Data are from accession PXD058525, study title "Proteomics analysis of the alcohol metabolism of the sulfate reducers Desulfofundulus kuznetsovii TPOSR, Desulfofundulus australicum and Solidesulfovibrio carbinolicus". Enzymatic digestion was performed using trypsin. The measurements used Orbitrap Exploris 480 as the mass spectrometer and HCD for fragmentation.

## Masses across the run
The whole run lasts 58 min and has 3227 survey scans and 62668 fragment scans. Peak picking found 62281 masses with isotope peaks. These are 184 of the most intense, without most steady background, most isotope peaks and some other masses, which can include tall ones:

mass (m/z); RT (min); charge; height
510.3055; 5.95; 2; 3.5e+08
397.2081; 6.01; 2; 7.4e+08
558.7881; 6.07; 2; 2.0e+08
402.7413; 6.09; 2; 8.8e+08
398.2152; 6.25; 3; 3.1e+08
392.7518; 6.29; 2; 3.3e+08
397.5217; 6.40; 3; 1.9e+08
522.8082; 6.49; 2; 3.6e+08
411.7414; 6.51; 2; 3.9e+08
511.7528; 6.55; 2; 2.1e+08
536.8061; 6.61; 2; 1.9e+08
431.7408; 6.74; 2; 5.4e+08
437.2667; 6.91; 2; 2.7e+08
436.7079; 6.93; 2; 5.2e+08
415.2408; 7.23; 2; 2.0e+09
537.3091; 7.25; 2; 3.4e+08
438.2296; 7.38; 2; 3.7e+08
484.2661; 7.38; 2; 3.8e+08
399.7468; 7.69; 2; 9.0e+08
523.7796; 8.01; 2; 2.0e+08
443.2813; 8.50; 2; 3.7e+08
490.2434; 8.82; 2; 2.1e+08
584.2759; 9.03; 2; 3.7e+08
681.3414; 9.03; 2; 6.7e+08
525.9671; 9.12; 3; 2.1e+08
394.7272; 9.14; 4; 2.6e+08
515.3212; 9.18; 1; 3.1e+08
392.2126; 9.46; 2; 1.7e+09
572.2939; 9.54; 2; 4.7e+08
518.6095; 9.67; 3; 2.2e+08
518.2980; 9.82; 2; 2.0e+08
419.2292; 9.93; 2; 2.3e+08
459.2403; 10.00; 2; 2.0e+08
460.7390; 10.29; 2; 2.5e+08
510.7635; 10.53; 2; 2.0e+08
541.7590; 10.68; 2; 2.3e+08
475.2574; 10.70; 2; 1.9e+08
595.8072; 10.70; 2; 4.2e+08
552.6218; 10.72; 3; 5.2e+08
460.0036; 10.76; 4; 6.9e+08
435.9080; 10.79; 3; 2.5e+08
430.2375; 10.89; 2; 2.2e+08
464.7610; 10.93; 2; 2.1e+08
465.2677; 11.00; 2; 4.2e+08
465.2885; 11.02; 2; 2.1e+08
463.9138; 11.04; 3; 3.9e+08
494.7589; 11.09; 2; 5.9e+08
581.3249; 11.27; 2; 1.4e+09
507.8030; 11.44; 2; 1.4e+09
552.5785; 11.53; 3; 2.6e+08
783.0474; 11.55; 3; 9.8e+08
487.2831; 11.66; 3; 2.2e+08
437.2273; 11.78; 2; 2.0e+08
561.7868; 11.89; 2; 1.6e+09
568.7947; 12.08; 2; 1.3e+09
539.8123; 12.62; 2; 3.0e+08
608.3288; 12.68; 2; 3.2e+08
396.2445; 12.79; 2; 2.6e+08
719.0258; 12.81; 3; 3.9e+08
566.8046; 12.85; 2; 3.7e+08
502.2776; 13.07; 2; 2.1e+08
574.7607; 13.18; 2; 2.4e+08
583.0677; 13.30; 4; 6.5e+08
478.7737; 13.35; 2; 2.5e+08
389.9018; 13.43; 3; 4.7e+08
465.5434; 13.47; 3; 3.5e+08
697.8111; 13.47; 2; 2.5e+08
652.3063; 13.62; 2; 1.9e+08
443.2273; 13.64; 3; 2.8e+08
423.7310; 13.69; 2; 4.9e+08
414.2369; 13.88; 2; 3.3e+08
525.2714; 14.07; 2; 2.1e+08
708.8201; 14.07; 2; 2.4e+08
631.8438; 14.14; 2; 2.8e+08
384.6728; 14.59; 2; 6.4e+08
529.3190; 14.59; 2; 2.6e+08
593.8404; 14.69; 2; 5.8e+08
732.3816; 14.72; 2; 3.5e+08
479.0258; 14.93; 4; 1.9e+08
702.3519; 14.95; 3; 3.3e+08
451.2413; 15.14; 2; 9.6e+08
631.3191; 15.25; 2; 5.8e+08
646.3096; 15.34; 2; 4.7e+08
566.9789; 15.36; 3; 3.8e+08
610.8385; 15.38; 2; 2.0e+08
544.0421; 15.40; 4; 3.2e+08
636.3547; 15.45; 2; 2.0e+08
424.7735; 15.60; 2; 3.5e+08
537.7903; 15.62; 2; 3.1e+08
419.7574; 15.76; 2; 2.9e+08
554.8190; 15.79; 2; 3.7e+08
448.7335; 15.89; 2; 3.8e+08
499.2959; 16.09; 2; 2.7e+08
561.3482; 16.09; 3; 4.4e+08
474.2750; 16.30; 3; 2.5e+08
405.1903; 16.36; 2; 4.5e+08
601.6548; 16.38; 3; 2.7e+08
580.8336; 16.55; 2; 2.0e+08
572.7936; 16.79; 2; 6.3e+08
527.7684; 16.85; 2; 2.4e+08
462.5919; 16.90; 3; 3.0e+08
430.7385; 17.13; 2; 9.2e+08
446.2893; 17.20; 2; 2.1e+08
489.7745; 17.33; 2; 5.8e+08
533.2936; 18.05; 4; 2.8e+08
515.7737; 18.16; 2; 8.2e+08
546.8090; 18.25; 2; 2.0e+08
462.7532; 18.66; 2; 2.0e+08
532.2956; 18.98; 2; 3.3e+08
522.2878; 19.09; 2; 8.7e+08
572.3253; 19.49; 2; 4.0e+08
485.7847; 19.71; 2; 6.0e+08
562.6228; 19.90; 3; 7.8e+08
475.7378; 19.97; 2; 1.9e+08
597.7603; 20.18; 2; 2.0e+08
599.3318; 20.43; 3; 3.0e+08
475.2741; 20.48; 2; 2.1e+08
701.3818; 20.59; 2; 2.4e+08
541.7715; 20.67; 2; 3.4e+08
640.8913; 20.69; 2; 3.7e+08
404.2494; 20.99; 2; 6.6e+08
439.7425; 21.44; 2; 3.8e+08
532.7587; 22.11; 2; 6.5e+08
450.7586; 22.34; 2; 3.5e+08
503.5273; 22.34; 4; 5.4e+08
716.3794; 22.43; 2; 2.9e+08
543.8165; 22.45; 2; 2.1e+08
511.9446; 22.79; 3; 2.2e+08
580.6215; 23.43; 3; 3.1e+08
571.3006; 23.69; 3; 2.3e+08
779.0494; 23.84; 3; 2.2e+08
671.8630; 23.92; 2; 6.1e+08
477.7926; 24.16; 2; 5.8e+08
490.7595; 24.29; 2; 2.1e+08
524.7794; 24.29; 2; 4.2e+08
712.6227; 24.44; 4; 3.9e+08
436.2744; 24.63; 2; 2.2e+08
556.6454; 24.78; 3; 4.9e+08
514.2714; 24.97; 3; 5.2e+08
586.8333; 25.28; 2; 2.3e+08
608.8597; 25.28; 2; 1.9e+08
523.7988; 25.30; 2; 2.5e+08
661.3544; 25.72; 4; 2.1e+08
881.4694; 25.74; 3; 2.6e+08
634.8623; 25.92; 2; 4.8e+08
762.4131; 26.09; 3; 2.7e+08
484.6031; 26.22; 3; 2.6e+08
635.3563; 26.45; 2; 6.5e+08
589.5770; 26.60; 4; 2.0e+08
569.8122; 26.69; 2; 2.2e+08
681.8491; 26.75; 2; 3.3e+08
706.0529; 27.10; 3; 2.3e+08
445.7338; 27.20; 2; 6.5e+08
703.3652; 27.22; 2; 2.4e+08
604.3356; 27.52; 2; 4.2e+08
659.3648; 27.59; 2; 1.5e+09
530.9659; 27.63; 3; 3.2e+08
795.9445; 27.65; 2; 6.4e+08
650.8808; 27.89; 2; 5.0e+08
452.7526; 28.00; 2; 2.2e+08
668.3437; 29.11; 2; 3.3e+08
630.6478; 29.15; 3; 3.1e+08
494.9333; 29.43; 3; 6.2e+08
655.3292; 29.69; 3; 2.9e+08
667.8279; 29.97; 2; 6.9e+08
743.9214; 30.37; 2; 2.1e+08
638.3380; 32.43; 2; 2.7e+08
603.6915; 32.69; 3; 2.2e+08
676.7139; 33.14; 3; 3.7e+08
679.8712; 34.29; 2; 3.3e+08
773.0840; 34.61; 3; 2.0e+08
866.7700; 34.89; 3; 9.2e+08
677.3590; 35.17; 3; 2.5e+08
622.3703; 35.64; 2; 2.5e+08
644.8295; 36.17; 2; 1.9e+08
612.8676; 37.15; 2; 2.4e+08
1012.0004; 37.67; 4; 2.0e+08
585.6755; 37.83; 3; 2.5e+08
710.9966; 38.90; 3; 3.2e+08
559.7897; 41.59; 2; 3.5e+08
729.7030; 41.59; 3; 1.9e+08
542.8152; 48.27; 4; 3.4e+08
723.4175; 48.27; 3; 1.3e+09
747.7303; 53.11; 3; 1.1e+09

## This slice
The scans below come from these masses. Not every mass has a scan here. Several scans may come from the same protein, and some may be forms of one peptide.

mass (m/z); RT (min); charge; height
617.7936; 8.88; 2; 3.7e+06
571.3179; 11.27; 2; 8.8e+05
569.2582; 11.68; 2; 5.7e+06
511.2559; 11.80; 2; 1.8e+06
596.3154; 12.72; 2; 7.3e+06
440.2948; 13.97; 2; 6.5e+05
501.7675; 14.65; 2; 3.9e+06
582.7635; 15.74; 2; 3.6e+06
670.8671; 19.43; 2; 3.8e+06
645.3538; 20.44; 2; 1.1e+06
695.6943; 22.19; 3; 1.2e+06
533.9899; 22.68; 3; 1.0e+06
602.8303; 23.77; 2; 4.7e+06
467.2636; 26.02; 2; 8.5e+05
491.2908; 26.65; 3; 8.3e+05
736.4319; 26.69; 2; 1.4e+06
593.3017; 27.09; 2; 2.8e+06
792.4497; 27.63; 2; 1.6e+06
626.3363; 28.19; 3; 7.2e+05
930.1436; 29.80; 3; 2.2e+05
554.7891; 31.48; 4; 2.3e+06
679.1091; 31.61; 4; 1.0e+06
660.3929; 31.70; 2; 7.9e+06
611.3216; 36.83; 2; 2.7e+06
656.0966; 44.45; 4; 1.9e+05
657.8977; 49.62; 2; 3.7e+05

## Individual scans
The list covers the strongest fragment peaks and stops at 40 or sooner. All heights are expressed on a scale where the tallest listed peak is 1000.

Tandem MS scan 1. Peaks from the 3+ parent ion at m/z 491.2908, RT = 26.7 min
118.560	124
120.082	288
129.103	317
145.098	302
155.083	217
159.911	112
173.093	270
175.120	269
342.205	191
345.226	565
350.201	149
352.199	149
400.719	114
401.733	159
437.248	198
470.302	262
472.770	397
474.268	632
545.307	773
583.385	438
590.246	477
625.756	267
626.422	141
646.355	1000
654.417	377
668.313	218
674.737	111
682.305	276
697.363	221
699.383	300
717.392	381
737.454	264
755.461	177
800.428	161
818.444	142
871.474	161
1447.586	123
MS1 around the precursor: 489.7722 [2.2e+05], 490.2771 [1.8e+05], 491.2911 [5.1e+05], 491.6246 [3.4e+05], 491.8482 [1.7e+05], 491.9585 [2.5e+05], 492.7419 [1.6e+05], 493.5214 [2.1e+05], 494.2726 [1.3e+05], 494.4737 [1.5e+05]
Best match: KIDLIATATAEGIR (very strong)
Interpreted peaks:
ion	m/z
internal AT-CO	145.098
internal AT-H2O	155.083
internal AT	173.093
y(1)	175.120
internal IDL	342.205
y(3)	345.226
y(8)-H2O++	400.719
b(4)	470.302
y(4)	474.268
y(5)	545.307
b(5)	583.385
a(6)	626.422
y(6)	646.355
b(6)	654.417
y(7)-H2O	699.383
y(7)	717.392
b(7)-H2O	737.454
b(7)	755.461
y(8)-H2O	800.428
y(8)	818.444
y(9)-H2O	871.474

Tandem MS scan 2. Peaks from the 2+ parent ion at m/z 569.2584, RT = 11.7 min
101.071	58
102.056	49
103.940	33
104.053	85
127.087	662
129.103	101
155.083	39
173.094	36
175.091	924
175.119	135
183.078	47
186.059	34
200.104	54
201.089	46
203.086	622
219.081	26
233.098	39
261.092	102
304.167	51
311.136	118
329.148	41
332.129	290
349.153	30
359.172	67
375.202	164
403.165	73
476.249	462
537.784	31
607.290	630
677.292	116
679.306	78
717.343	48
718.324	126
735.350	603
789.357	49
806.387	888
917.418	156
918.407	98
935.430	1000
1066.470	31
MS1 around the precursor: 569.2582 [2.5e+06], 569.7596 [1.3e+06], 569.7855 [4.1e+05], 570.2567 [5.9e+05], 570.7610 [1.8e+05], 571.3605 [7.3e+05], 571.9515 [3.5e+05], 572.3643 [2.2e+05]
Best match: AMEAQMTAER (very strong)
Interpreted peaks:
ion	m/z
immonium Q	101.071
immonium E	102.056
immonium M	104.053
internal TA-H2O	155.083
internal TA	173.094
a(2)	175.091
y(1)	175.119
internal EA-H2O	183.078
internal AQ	200.104
internal EA	201.089
b(2)	203.086
internal MT	233.098
internal ME	261.092
y(2)	304.167
internal EAQ-H2O	311.136
internal EAQ	329.148
b(3)	332.129
y(6)-H2O++	359.172
y(3)	375.202
b(4)	403.165
y(4)	476.249
y(5)	607.290
y(6)-H2O	717.343
y(6)-NH3	718.324
y(6)	735.350
y(7)-NH3	789.357
y(7)	806.387
y(8)-H2O	917.418
y(8)-NH3	918.407
y(8)	935.430
y(9)	1066.470

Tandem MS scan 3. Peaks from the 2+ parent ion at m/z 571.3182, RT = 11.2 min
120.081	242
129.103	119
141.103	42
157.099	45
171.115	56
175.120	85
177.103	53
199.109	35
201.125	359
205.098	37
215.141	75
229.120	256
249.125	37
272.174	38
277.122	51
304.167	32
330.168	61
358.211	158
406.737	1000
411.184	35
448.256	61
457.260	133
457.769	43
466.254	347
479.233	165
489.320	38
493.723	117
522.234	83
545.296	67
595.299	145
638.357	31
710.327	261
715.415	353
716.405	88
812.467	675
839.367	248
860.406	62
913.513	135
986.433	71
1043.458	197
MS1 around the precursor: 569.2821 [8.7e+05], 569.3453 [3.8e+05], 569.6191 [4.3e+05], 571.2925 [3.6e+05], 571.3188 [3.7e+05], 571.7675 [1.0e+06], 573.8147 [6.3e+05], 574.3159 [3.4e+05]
Best match: DITPPESVKR (very strong)
Interpreted peaks:
ion	m/z
internal TP-CO	171.115
y(1)	175.120
internal TP	199.109
a(2)	201.125
internal IT	215.141
b(2)	229.120
b(3)	330.168
y(6)++	358.211
y(7)++	406.737
y(8)-H2O++	448.256
y(8)++	457.260
y(4)	489.320
internal PPESVK	638.357
y(6)	715.415
y(7)	812.467
y(8)	913.513
Probably co-isolated: VGFEDEPGHR (2+), giving b(2) 157.099, b(3) 304.167, y(4) 466.254, y(5) 595.299, y(6) 710.327, y(7) 839.367, y(8) 986.433, y(9) 1043.458

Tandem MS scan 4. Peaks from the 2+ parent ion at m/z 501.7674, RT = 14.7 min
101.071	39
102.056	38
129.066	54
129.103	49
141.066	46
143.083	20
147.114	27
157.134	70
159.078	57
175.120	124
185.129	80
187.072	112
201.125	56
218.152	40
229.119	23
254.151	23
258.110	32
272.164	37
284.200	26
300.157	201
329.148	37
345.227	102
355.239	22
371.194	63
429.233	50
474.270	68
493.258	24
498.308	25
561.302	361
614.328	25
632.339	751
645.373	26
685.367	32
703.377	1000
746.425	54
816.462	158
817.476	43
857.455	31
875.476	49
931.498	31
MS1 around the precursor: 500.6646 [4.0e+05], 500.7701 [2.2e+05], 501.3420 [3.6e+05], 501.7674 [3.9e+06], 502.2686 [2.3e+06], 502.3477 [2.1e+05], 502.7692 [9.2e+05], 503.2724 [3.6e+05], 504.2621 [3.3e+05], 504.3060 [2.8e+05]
Best match: ADIAASEGLR (very strong)
Interpreted peaks:
ion	m/z
immonium E	102.056
internal AA	143.083
internal IA-CO	157.134
a(2)	159.078
y(1)	175.120
internal IA	185.129
b(2)	187.072
internal DI-CO	201.125
internal DI	229.119
a(3)	272.164
b(3)	300.157
y(3)	345.227
b(4)	371.194
y(4)	474.270
prec-NH3++	493.258
y(5)	561.302
y(6)-H2O	614.328
y(6)	632.339
y(7)-H2O	685.367
y(7)	703.377
y(8)	816.462
y(9)	931.498

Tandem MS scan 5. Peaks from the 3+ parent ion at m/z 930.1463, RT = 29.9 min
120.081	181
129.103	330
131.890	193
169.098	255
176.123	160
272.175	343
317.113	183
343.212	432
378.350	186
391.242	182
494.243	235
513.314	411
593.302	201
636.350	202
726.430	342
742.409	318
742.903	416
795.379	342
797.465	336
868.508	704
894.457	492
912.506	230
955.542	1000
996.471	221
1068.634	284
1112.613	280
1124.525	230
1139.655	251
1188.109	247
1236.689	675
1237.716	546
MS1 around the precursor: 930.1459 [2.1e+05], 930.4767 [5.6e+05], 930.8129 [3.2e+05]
Best match: EAGHVVAMVGDGINDSPALSAANVGIAPR (very strong)
Interpreted peaks:
ion	m/z
internal PA	169.098
y(2)	272.175
internal NDS	317.113
y(3)	343.212
b(5)	494.243
y(5)	513.314
b(6)	593.302
y(7)	726.430
b(8)	795.379
y(8)	797.465
y(9)	868.508
b(9)	894.457
y(10)	955.542
b(21)++	996.471
y(11)	1068.634
y(12)	1139.655
y(13)	1236.689

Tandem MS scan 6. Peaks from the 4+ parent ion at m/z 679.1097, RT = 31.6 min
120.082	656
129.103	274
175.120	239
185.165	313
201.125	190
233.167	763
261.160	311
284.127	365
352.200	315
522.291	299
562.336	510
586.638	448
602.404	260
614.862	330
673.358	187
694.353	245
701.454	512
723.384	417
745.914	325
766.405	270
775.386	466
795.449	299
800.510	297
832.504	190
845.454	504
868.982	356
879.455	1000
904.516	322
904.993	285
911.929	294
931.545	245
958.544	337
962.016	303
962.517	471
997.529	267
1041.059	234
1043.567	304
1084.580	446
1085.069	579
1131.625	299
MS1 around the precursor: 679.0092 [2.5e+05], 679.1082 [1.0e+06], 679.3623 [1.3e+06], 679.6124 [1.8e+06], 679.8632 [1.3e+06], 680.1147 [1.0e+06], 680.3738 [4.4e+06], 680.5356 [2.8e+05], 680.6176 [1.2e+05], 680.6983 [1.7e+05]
Best match: FLEGVSSADAFVFDKTGTLTQARPR (strong)
Interpreted peaks:
ion	m/z
immonium F	120.082
y(1)	175.120
a(2)	233.167
b(2)	261.160
y(11)++	614.862
y(19)+++	694.353
y(20)+++	723.384
y(13)++	745.914
y(14)++	795.449
y(15)++	868.982
y(16)++	904.516
y(17)++	962.016
y(17)++ M+1	962.517
y(18)++	997.529
y(19)++	1041.059
y(20)++	1084.580

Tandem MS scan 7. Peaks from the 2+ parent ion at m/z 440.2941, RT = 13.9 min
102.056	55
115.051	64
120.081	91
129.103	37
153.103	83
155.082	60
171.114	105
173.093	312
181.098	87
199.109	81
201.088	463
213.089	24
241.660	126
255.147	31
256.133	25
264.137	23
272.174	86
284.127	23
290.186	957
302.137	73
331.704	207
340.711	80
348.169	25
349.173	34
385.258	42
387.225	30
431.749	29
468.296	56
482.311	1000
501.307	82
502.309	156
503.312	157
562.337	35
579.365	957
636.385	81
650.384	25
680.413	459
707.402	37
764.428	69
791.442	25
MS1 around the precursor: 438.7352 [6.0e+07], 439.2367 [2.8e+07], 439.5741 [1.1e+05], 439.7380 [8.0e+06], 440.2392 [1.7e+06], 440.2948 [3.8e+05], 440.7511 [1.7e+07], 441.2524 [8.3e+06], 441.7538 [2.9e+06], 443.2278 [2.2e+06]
Best match: LGKLPVPR (very weak)
Interpreted peaks:
ion	m/z
b(2)-H2O	153.103
b(2)	171.114
y(2)-NH3	255.147
y(2)	272.174
y(4)	468.296
Probably co-isolated: AETPPLPR (2+), giving b(2) 201.088, b(3) 302.137, y(3) 385.258, y(4) 482.311, y(5) 579.365, y(6) 680.413

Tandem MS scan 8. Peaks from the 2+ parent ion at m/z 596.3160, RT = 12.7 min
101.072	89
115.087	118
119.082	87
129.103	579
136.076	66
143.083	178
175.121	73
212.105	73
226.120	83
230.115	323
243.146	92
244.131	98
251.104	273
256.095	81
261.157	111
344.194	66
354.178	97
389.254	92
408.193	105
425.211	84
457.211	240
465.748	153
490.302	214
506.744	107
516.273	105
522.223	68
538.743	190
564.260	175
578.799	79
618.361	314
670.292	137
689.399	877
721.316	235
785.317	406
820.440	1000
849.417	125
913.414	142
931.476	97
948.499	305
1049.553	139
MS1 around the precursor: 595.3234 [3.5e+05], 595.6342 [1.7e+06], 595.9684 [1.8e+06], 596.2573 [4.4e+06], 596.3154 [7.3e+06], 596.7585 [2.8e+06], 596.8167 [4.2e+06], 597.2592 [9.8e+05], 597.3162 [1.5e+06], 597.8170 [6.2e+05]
Best match: AATQMAQTTLR (very strong)
Interpreted peaks:
ion	m/z
immonium Q	101.072
a(2)	115.087
b(2)	143.083
y(1)	175.121
internal TQ-H2O	212.105
b(3)-H2O	226.120
internal TQ	230.115
b(3)	244.131
b(4)-H2O	354.178
y(3)	389.254
y(8)-H2O++	465.748
y(4)	490.302
y(9)-H2O++	516.273
y(5)	618.361
y(6)	689.399
y(7)	820.440
y(8)-NH3	931.476
y(8)	948.499
y(9)	1049.553
Probably co-isolated: DYKDFDM[Oxidation]GGK (2+), giving y(3) 261.157, y(4) 408.193, b(4) 522.223, y(6) 670.292, y(7) 785.317, y(8) 913.414

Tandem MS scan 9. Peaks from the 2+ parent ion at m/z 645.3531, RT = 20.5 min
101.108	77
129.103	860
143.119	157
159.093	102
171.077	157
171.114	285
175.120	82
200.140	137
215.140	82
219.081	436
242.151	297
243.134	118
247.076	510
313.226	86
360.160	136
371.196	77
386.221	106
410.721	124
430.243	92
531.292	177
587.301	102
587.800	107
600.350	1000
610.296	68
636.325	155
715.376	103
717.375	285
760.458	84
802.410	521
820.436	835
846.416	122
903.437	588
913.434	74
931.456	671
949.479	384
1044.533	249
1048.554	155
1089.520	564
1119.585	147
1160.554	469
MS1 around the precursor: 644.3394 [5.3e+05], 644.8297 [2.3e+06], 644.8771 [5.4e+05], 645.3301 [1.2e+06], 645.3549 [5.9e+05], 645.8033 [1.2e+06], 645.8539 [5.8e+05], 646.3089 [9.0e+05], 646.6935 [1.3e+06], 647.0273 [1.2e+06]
Best match: VAAVEPLNGYTR (very strong)
Interpreted peaks:
ion	m/z
a(2)	143.119
b(2)	171.114
y(1)	175.120
b(3)	242.151
internal AAVE	371.196
y(7)++	410.721
y(11)-NH3++	587.301
y(11)-NH3++ M+1	587.800
y(5)	610.296
y(7)	820.436
y(8)	949.479
y(9)	1048.554
y(10)	1119.585
Probably co-isolated: KAWGEWTASRP (2+), giving b(2) 200.140, b(3) 386.221, y(4) 430.243, y(5) 531.292, y(6) 717.375, y(7) 846.416, y(8) 903.437, y(9) 1089.520, y(10) 1160.554

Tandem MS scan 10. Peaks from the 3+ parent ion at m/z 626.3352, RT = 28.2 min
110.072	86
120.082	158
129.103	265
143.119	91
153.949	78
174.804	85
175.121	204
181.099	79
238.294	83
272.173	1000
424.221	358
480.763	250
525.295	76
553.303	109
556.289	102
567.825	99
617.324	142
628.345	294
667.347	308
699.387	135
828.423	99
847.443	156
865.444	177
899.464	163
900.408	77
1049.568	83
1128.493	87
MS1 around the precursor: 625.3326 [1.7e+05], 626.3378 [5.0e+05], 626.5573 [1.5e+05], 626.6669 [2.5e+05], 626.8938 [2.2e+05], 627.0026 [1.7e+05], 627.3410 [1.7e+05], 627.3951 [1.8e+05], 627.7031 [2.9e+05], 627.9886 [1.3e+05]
Best match: LPQDVNPTLAEAGLADPR (very strong)
Interpreted peaks:
ion	m/z
y(1)	175.121
y(2)	272.173
b(5)	553.303
y(16)+++	556.289
y(6)	628.345
b(6)	667.347
y(7)	699.387
y(8)	828.423
b(8)-H2O	847.443
b(8)	865.444
y(9)	899.464
b(10)	1049.568

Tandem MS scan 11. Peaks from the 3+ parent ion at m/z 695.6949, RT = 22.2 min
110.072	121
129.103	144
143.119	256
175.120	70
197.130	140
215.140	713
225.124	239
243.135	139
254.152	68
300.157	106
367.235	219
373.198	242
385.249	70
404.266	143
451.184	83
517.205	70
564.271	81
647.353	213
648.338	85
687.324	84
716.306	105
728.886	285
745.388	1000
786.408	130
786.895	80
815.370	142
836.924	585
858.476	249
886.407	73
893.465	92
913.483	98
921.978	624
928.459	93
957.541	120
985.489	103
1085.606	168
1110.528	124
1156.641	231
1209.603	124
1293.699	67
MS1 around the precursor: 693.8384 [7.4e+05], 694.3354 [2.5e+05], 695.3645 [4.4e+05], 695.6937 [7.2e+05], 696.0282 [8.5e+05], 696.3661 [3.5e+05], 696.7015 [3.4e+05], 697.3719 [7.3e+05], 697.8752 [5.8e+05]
Best match: ELGITDYHAQVLPEDKTR (very strong)
Interpreted peaks:
ion	m/z
immonium H	110.072
y(1)	175.120
a(2)	215.140
b(2)-H2O	225.124
b(2)	243.135
b(3)	300.157
y(6)++	373.198
internal LGIT	385.249
y(3)	404.266
internal TDYH	517.205
y(11)++	647.353
y(5)	648.338
y(12)++	728.886
y(6)	745.388
y(13)++	786.408
y(14)++	836.924
y(7)	858.476
y(15)++	893.465
y(16)++	921.978
y(8)	957.541
y(9)	1085.606
b(10)-H2O	1110.528
y(10)	1156.641
b(11)-H2O	1209.603
y(11)	1293.699

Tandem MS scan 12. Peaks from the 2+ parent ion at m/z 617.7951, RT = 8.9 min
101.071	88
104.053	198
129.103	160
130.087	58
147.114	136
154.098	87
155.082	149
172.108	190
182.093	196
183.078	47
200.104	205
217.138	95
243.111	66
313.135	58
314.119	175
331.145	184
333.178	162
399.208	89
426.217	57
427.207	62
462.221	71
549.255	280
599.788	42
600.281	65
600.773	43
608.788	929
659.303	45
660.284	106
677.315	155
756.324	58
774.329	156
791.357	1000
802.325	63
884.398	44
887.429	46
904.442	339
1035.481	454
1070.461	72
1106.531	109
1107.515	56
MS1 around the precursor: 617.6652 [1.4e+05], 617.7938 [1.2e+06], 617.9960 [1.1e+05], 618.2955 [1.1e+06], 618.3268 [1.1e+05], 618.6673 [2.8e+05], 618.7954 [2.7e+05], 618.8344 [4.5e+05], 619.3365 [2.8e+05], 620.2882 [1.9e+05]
Best match: QAMINQSEGEK (very strong)
Interpreted peaks:
ion	m/z
a(1)	101.071
immonium M	104.053
y(1)-H2O	129.103
y(1)-NH3	130.087
y(1)	147.114
a(2)	172.108
b(2)-H2O	182.093
b(2)-NH3	183.078
b(2)	200.104
internal NQ	243.111
b(3)-H2O	313.135
b(3)-NH3	314.119
b(3)	331.145
y(3)	333.178
b(4)-H2O	426.217
b(4)-NH3	427.207
y(4)	462.221
y(5)	549.255
prec-H2O++	608.788
y(6)-H2O	659.303
y(6)-NH3	660.284
y(6)	677.315
y(7)-NH3	774.329
y(7)	791.357
b(8)-H2O	884.398
y(8)	904.442
y(9)	1035.481
b(10)-H2O	1070.461

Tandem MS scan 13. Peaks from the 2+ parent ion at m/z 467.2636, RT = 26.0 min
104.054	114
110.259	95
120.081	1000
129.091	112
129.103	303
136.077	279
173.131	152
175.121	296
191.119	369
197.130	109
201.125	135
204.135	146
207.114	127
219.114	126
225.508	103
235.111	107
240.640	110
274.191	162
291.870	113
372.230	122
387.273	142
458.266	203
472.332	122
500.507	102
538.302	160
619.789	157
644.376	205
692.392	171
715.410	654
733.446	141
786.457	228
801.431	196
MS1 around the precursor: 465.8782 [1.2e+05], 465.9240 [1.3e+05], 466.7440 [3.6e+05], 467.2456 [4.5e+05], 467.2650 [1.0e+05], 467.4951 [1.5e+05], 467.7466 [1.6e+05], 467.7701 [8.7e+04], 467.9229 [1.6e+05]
Best match: FAAGDLLAR (strong)
Interpreted peaks:
ion	m/z
immonium F	120.081
y(1)	175.121
a(2)	191.119
b(2)	219.114
prec-H2O++	458.266
y(4)	472.332
y(6)	644.376
y(7)	715.410
y(8)	786.457

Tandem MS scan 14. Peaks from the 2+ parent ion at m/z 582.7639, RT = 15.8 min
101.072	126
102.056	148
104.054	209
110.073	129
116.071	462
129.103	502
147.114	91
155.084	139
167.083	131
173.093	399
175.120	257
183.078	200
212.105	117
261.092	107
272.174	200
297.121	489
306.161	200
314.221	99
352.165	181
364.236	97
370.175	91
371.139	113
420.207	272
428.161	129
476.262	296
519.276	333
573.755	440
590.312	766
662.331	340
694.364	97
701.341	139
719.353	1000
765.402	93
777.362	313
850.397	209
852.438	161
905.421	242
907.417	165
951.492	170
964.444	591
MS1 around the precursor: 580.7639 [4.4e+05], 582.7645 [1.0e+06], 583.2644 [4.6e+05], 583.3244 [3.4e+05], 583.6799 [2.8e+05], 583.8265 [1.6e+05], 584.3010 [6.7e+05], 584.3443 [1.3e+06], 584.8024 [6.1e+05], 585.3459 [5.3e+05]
Best match: EAGGMEAVNMR (very strong)
Interpreted peaks:
ion	m/z
a(1)	102.056
immonium M	104.054
a(2)	173.093
y(1)	175.120
b(2)-H2O	183.078
internal ME	261.092
b(4)-H2O	297.121
y(2)	306.161
y(3)	420.207
b(5)-H2O	428.161
y(4)	519.276
prec-H2O++	573.755
y(5)	590.312
y(6)-H2O	701.341
y(6)	719.353
y(7)	850.397
y(8)	907.417
y(9)	964.444
Probably co-isolated: QMQDGEGFPR (2+), giving y(2) 272.174, y(4) 476.262, y(6) 662.331, y(7) 777.362, y(8) 905.421

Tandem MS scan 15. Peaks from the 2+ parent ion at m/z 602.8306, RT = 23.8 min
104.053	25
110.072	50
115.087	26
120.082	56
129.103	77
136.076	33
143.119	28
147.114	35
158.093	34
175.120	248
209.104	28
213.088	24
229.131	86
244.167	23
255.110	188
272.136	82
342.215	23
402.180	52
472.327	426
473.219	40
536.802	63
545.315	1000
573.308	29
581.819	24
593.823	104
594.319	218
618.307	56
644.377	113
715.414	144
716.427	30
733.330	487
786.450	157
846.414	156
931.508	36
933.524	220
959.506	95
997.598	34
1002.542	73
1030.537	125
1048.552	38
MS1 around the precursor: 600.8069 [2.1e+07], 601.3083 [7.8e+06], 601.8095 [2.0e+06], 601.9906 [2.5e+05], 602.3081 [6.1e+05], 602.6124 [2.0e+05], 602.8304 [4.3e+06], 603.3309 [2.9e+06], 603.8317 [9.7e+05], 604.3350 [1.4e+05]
Compared with scan 13, this peptide measures about 271.13 Da heavier. Recurring here: scan 13's y(1), y(4), y(6), y(7) and y(8).
Best match: DRFAAGDLLAR (very strong)
Interpreted peaks:
ion	m/z
immonium F	120.082
y(1)-NH3	158.093
y(1)	175.120
y(2)-NH3	229.131
b(2)-NH3	255.110
b(2)	272.136
y(3)-NH3	342.215
b(3)-NH3	402.180
y(4)	472.327
b(4)-NH3	473.219
y(10)-NH3++	536.802
y(10)++	545.315
prec-H2O++	593.823
prec-NH3++	594.319
b(6)	618.307
y(6)	644.377
y(7)	715.414
b(7)	733.330
y(8)	786.450
b(8)	846.414
a(9)	931.508
y(9)	933.524
b(9)	959.506
a(10)	1002.542
b(10)	1030.537

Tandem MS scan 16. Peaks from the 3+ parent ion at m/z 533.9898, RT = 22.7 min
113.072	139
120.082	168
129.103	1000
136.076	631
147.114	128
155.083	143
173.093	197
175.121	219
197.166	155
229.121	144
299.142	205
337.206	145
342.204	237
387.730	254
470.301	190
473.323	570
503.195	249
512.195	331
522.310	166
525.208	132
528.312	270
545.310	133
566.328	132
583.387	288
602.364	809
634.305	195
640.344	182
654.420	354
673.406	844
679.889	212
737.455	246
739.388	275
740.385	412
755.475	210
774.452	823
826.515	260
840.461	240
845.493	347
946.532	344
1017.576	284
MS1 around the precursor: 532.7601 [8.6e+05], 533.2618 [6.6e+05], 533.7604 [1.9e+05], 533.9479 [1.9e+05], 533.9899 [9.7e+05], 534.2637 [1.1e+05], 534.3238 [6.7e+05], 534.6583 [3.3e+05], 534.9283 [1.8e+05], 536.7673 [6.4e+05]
Compared with scan 1, this peptide measures about 128.10 Da heavier. Shared peaks include that scan's b(4), b(5), b(6) and b(7). Moved by the same mass: that scan's y(3) to 473.323 (y(4) here), y(4) to 602.364 (y(5) here), y(5) to 673.406 (y(6) here), y(6) to 774.452 (y(7) here), y(7) to 845.493 (y(8) here).
Best match: KIDLIATATAEGIRK (very strong)
Interpreted peaks:
ion	m/z
y(1)-H2O	129.103
y(1)	147.114
internal AT-H2O	155.083
internal AT	173.093
internal ID	229.121
y(6)++	337.206
internal IDL	342.204
y(7)++	387.730
b(4)	470.301
y(4)	473.323
prec-NH3+++	528.312
b(5)	583.387
y(5)	602.364
b(6)	654.420
y(6)	673.406
y(13)++	679.889
b(7)-H2O	737.455
b(7)	755.475
y(7)	774.452
b(8)	826.515
y(8)	845.493
y(9)	946.532
y(10)	1017.576

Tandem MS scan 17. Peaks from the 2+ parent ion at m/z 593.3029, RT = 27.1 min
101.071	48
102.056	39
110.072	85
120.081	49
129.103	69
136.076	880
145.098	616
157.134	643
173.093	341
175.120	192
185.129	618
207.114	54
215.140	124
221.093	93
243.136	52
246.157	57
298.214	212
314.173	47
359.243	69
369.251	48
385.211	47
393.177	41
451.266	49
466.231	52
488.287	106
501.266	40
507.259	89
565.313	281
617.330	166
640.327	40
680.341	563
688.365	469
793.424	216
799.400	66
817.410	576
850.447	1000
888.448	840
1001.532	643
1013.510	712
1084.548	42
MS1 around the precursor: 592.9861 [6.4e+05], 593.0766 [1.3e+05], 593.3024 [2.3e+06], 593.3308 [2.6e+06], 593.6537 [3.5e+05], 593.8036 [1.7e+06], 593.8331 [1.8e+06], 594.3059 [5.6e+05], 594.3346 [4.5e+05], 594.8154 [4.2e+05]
Best match: TAYGIDNYLR (very strong)
Interpreted peaks:
ion	m/z
immonium Y	136.076
a(2)	145.098
b(2)	173.093
y(1)	175.120
internal YG	221.093
b(4)	393.177
y(3)	451.266
y(8)++	507.259
y(4)	565.313
y(5)	680.341
y(6)	793.424
y(7)	850.447
y(8)	1013.510
y(9)	1084.548
Probably co-isolated: AILAEAEEIAR (2+), giving b(2) 185.129, y(2) 246.157, b(3) 298.214, y(3) 359.243, b(4) 369.251, y(4) 488.287, y(5) 617.330, y(6) 688.365, y(7) 817.410, y(8) 888.448, y(9) 1001.532

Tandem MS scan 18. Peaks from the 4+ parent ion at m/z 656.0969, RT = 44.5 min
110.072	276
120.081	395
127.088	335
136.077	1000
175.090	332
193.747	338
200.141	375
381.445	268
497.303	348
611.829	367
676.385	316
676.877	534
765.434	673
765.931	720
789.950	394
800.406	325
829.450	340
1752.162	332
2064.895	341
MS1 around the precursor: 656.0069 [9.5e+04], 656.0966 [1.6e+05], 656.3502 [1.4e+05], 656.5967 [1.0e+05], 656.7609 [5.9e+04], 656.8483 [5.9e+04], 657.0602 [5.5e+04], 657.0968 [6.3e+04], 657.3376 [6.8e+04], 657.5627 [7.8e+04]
Best match: unassigned

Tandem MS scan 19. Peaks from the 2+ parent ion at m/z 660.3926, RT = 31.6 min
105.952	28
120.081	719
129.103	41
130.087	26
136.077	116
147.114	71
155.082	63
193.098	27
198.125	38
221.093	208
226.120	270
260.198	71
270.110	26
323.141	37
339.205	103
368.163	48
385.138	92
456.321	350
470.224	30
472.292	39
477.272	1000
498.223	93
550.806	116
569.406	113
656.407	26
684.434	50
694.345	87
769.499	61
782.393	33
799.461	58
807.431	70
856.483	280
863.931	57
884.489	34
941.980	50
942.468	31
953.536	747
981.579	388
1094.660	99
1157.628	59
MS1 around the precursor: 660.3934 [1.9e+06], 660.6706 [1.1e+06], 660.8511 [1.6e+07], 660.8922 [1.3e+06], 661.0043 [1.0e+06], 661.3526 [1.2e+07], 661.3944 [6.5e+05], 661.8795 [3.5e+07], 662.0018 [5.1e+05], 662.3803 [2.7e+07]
Best match: PQLPDLALPVTR (strong)
Interpreted peaks:
ion	m/z
a(2)	198.125
b(2)	226.120
b(3)	339.205
y(4)	472.292
y(6)	656.407
y(7)	769.499
y(9)	981.579
y(10)	1094.660
Probably co-isolated: YGFPGDDIPVIK (2+), giving y(1) 147.114, b(2) 221.093, y(2) 260.198, b(3) 368.163, y(4) 456.321, y(5) 569.406, y(6) 684.434, y(7) 799.461, y(8) 856.483, y(9) 953.536, y(11) 1157.628

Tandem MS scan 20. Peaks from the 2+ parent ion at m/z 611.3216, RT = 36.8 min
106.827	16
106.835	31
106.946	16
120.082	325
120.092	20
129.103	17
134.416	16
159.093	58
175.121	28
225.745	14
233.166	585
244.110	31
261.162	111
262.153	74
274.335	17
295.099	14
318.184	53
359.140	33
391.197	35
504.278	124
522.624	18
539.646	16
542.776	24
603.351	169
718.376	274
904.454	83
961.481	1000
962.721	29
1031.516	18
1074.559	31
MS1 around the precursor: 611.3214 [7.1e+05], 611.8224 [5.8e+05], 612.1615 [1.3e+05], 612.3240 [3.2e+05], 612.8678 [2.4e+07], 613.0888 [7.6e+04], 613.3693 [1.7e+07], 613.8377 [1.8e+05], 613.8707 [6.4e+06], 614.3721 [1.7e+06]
Best match: FIGWDVLESR (very strong)
Interpreted peaks:
ion	m/z
immonium F	120.082
immonium W	159.093
y(1)	175.121
a(2)	233.166
internal GW	244.110
b(2)	261.162
y(2)	262.153
b(3)	318.184
internal GWD	359.140
y(3)	391.197
y(4)	504.278
y(5)	603.351
y(6)	718.376
y(7)	904.454
y(8)	961.481
y(9)	1074.559

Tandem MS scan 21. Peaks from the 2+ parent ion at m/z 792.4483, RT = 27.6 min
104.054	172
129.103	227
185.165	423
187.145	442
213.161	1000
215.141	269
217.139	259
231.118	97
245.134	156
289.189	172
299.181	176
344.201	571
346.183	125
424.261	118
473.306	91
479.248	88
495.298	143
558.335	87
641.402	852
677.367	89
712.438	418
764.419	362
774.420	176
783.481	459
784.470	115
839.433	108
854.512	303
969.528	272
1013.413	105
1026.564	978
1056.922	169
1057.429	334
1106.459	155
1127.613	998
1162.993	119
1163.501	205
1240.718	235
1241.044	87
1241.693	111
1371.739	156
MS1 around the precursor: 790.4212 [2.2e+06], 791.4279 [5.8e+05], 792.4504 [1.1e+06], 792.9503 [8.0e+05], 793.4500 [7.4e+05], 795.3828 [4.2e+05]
Best match: LVMLTGDAAAPAAIAAK (very strong)
Interpreted peaks:
ion	m/z
immonium M	104.054
y(1)-H2O	129.103
a(2)	185.165
internal LT-CO	187.145
b(2)	213.161
internal LT	215.141
internal ML-CO	217.139
internal VM	231.118
internal ML	245.134
y(3)	289.189
b(3)	344.201
internal MLT	346.183
internal PAAIA	424.261
y(5)	473.306
internal PAAIAA	495.298
b(5)	558.335
y(7)	641.402
y(15)-H2O++	677.367
y(8)	712.438
y(9)	783.481
y(10)	854.512
y(12)	1026.564
y(13)	1127.613
y(15)	1371.739

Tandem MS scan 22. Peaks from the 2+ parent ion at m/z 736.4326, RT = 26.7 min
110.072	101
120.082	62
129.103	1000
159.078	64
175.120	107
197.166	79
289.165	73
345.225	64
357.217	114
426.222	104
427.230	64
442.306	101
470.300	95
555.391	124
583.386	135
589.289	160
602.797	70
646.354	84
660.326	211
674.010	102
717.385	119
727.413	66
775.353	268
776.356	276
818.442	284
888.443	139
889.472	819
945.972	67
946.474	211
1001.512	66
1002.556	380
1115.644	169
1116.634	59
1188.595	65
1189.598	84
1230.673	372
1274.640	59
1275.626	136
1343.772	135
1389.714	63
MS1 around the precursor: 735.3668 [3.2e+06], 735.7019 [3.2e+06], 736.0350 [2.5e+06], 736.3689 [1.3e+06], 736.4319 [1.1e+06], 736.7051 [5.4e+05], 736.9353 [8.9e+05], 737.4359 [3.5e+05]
Same neutral mass as scan 1, at another charge and at about the same time. The peaks in common include scan 1's b(4), b(5), y(1), y(3), y(6), y(7) and y(8).
Best match: KIDLIATATAEGIR (very strong)
Interpreted peaks:
ion	m/z
y(1)	175.120
y(3)	345.225
b(3)	357.217
a(4)	442.306
b(4)	470.300
a(5)	555.391
b(5)	583.386
y(6)	646.354
y(7)	717.385
prec-H2O++	727.413
y(8)	818.442
y(9)	889.472
y(10)	1002.556
y(11)	1115.644
y(12)	1230.673
y(13)	1343.772
Probably co-isolated: GEKGMADKLSGELLDAYHNR (3+), giving y(2) 289.165, y(3) 426.222, y(4) 589.289, y(5) 660.326, y(6) 775.353

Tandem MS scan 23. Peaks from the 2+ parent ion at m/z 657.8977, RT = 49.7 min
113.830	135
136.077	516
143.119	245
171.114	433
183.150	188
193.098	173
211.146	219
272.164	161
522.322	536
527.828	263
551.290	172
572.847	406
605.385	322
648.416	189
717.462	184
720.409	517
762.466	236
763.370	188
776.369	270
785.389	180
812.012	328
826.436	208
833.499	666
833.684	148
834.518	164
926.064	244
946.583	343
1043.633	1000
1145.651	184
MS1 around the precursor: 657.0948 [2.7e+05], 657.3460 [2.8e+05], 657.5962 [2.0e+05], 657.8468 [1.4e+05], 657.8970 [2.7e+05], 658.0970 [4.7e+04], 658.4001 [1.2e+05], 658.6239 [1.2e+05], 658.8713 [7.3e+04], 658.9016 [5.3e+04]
Best match: AVTPLLDLFLGR (very strong)
Interpreted peaks:
ion	m/z
a(2)	143.119
b(2)	171.114
internal PL-CO	183.150
internal PL	211.146
b(3)	272.164
y(9)++	522.322
y(10)++	572.847
y(5)	605.385
y(6)	720.409
y(7)	833.499
y(8)	946.583
y(9)	1043.633

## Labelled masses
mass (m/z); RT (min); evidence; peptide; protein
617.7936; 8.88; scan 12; QAMINQSEGEK; Paraslipin (A0A4P6HPM9)
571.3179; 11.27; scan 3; DITPPESVKR; Paraslipin (A0A4P6HPM9)
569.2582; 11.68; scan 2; AMEAQMTAER; Paraslipin (A0A4P6HPM9)
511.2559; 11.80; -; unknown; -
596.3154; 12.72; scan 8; AATQMAQTTLR; Paraslipin (A0A4P6HPM9)
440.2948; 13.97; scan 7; LGKLPVPR (only a guess); Iron ABC transporter substrate-binding protein (A0A4V0YQD9), if the peptide is right
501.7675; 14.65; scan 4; ADIAASEGLR; Paraslipin (A0A4P6HPM9)
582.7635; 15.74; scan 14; EAGGMEAVNMR; Paraslipin (A0A4P6HPM9)
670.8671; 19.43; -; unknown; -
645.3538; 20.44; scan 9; VAAVEPLNGYTR; P-type Zn(2+) transporter (A0A4P6HN86)
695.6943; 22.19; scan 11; ELGITDYHAQVLPEDKTR; P-type Zn(2+) transporter (A0A4P6HN86)
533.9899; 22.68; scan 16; KIDLIATATAEGIRK; Paraslipin (A0A4P6HPM9)
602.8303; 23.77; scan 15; DRFAAGDLLAR; Iron ABC transporter substrate-binding protein (A0A4V0YQD9)
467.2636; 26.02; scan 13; FAAGDLLAR; Iron ABC transporter substrate-binding protein (A0A4V0YQD9)
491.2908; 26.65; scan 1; KIDLIATATAEGIR; Paraslipin (A0A4P6HPM9)
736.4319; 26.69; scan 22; KIDLIATATAEGIR; Paraslipin (A0A4P6HPM9)
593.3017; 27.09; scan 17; TAYGIDNYLR; Paraslipin (A0A4P6HPM9)
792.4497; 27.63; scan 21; LVMLTGDAAAPAAIAAK; P-type Zn(2+) transporter (A0A4P6HN86)
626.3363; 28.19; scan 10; LPQDVNPTLAEAGLADPR; Iron ABC transporter substrate-binding protein (A0A4V0YQD9)
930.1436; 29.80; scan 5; EAGHVVAMVGDGINDSPALSAANVGIAPR; P-type Zn(2+) transporter (A0A4P6HN86)
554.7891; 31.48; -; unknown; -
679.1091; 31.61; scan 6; FLEGVSSADAFVFDKTGTLTQARPR; P-type Zn(2+) transporter (A0A4P6HN86)
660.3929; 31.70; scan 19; PQLPDLALPVTR; Iron ABC transporter substrate-binding protein (A0A4V0YQD9)
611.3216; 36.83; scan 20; FIGWDVLESR; Iron ABC transporter substrate-binding protein (A0A4V0YQD9)
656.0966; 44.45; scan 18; unknown; -
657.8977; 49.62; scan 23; AVTPLLDLFLGR; Iron ABC transporter substrate-binding protein (A0A4V0YQD9)

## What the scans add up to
- Scans 1, 2, 3, 4, 8, 12, 14, 16, 17 and 22: 9 peptides of Paraslipin (C3Y92_19245, A0A4P6HPM9, Solidesulfovibrio carbinolicus). These scans cover residues 100-120, 164-183, 187-207, 231-245 and 252-262 of its 310 residues.
- Scans 5, 6, 9, 11 and 21: 5 peptides of P-type Zn(2+) transporter (C3Y92_13005, A0A4P6HN86, Solidesulfovibrio carbinolicus). These scans cover residues 405-441, 569-603 and 610-638 of its 738 residues.
- Scans 10, 13, 15, 19, 20 and 23: 6 peptides of Iron ABC transporter substrate-binding protein (C3Y92_01385, A0A4V0YQD9, Solidesulfovibrio carbinolicus). These scans cover residues 2-13, 168-196, 334-345 and 375-384 of its 406 residues. Scan 7 may belong here too.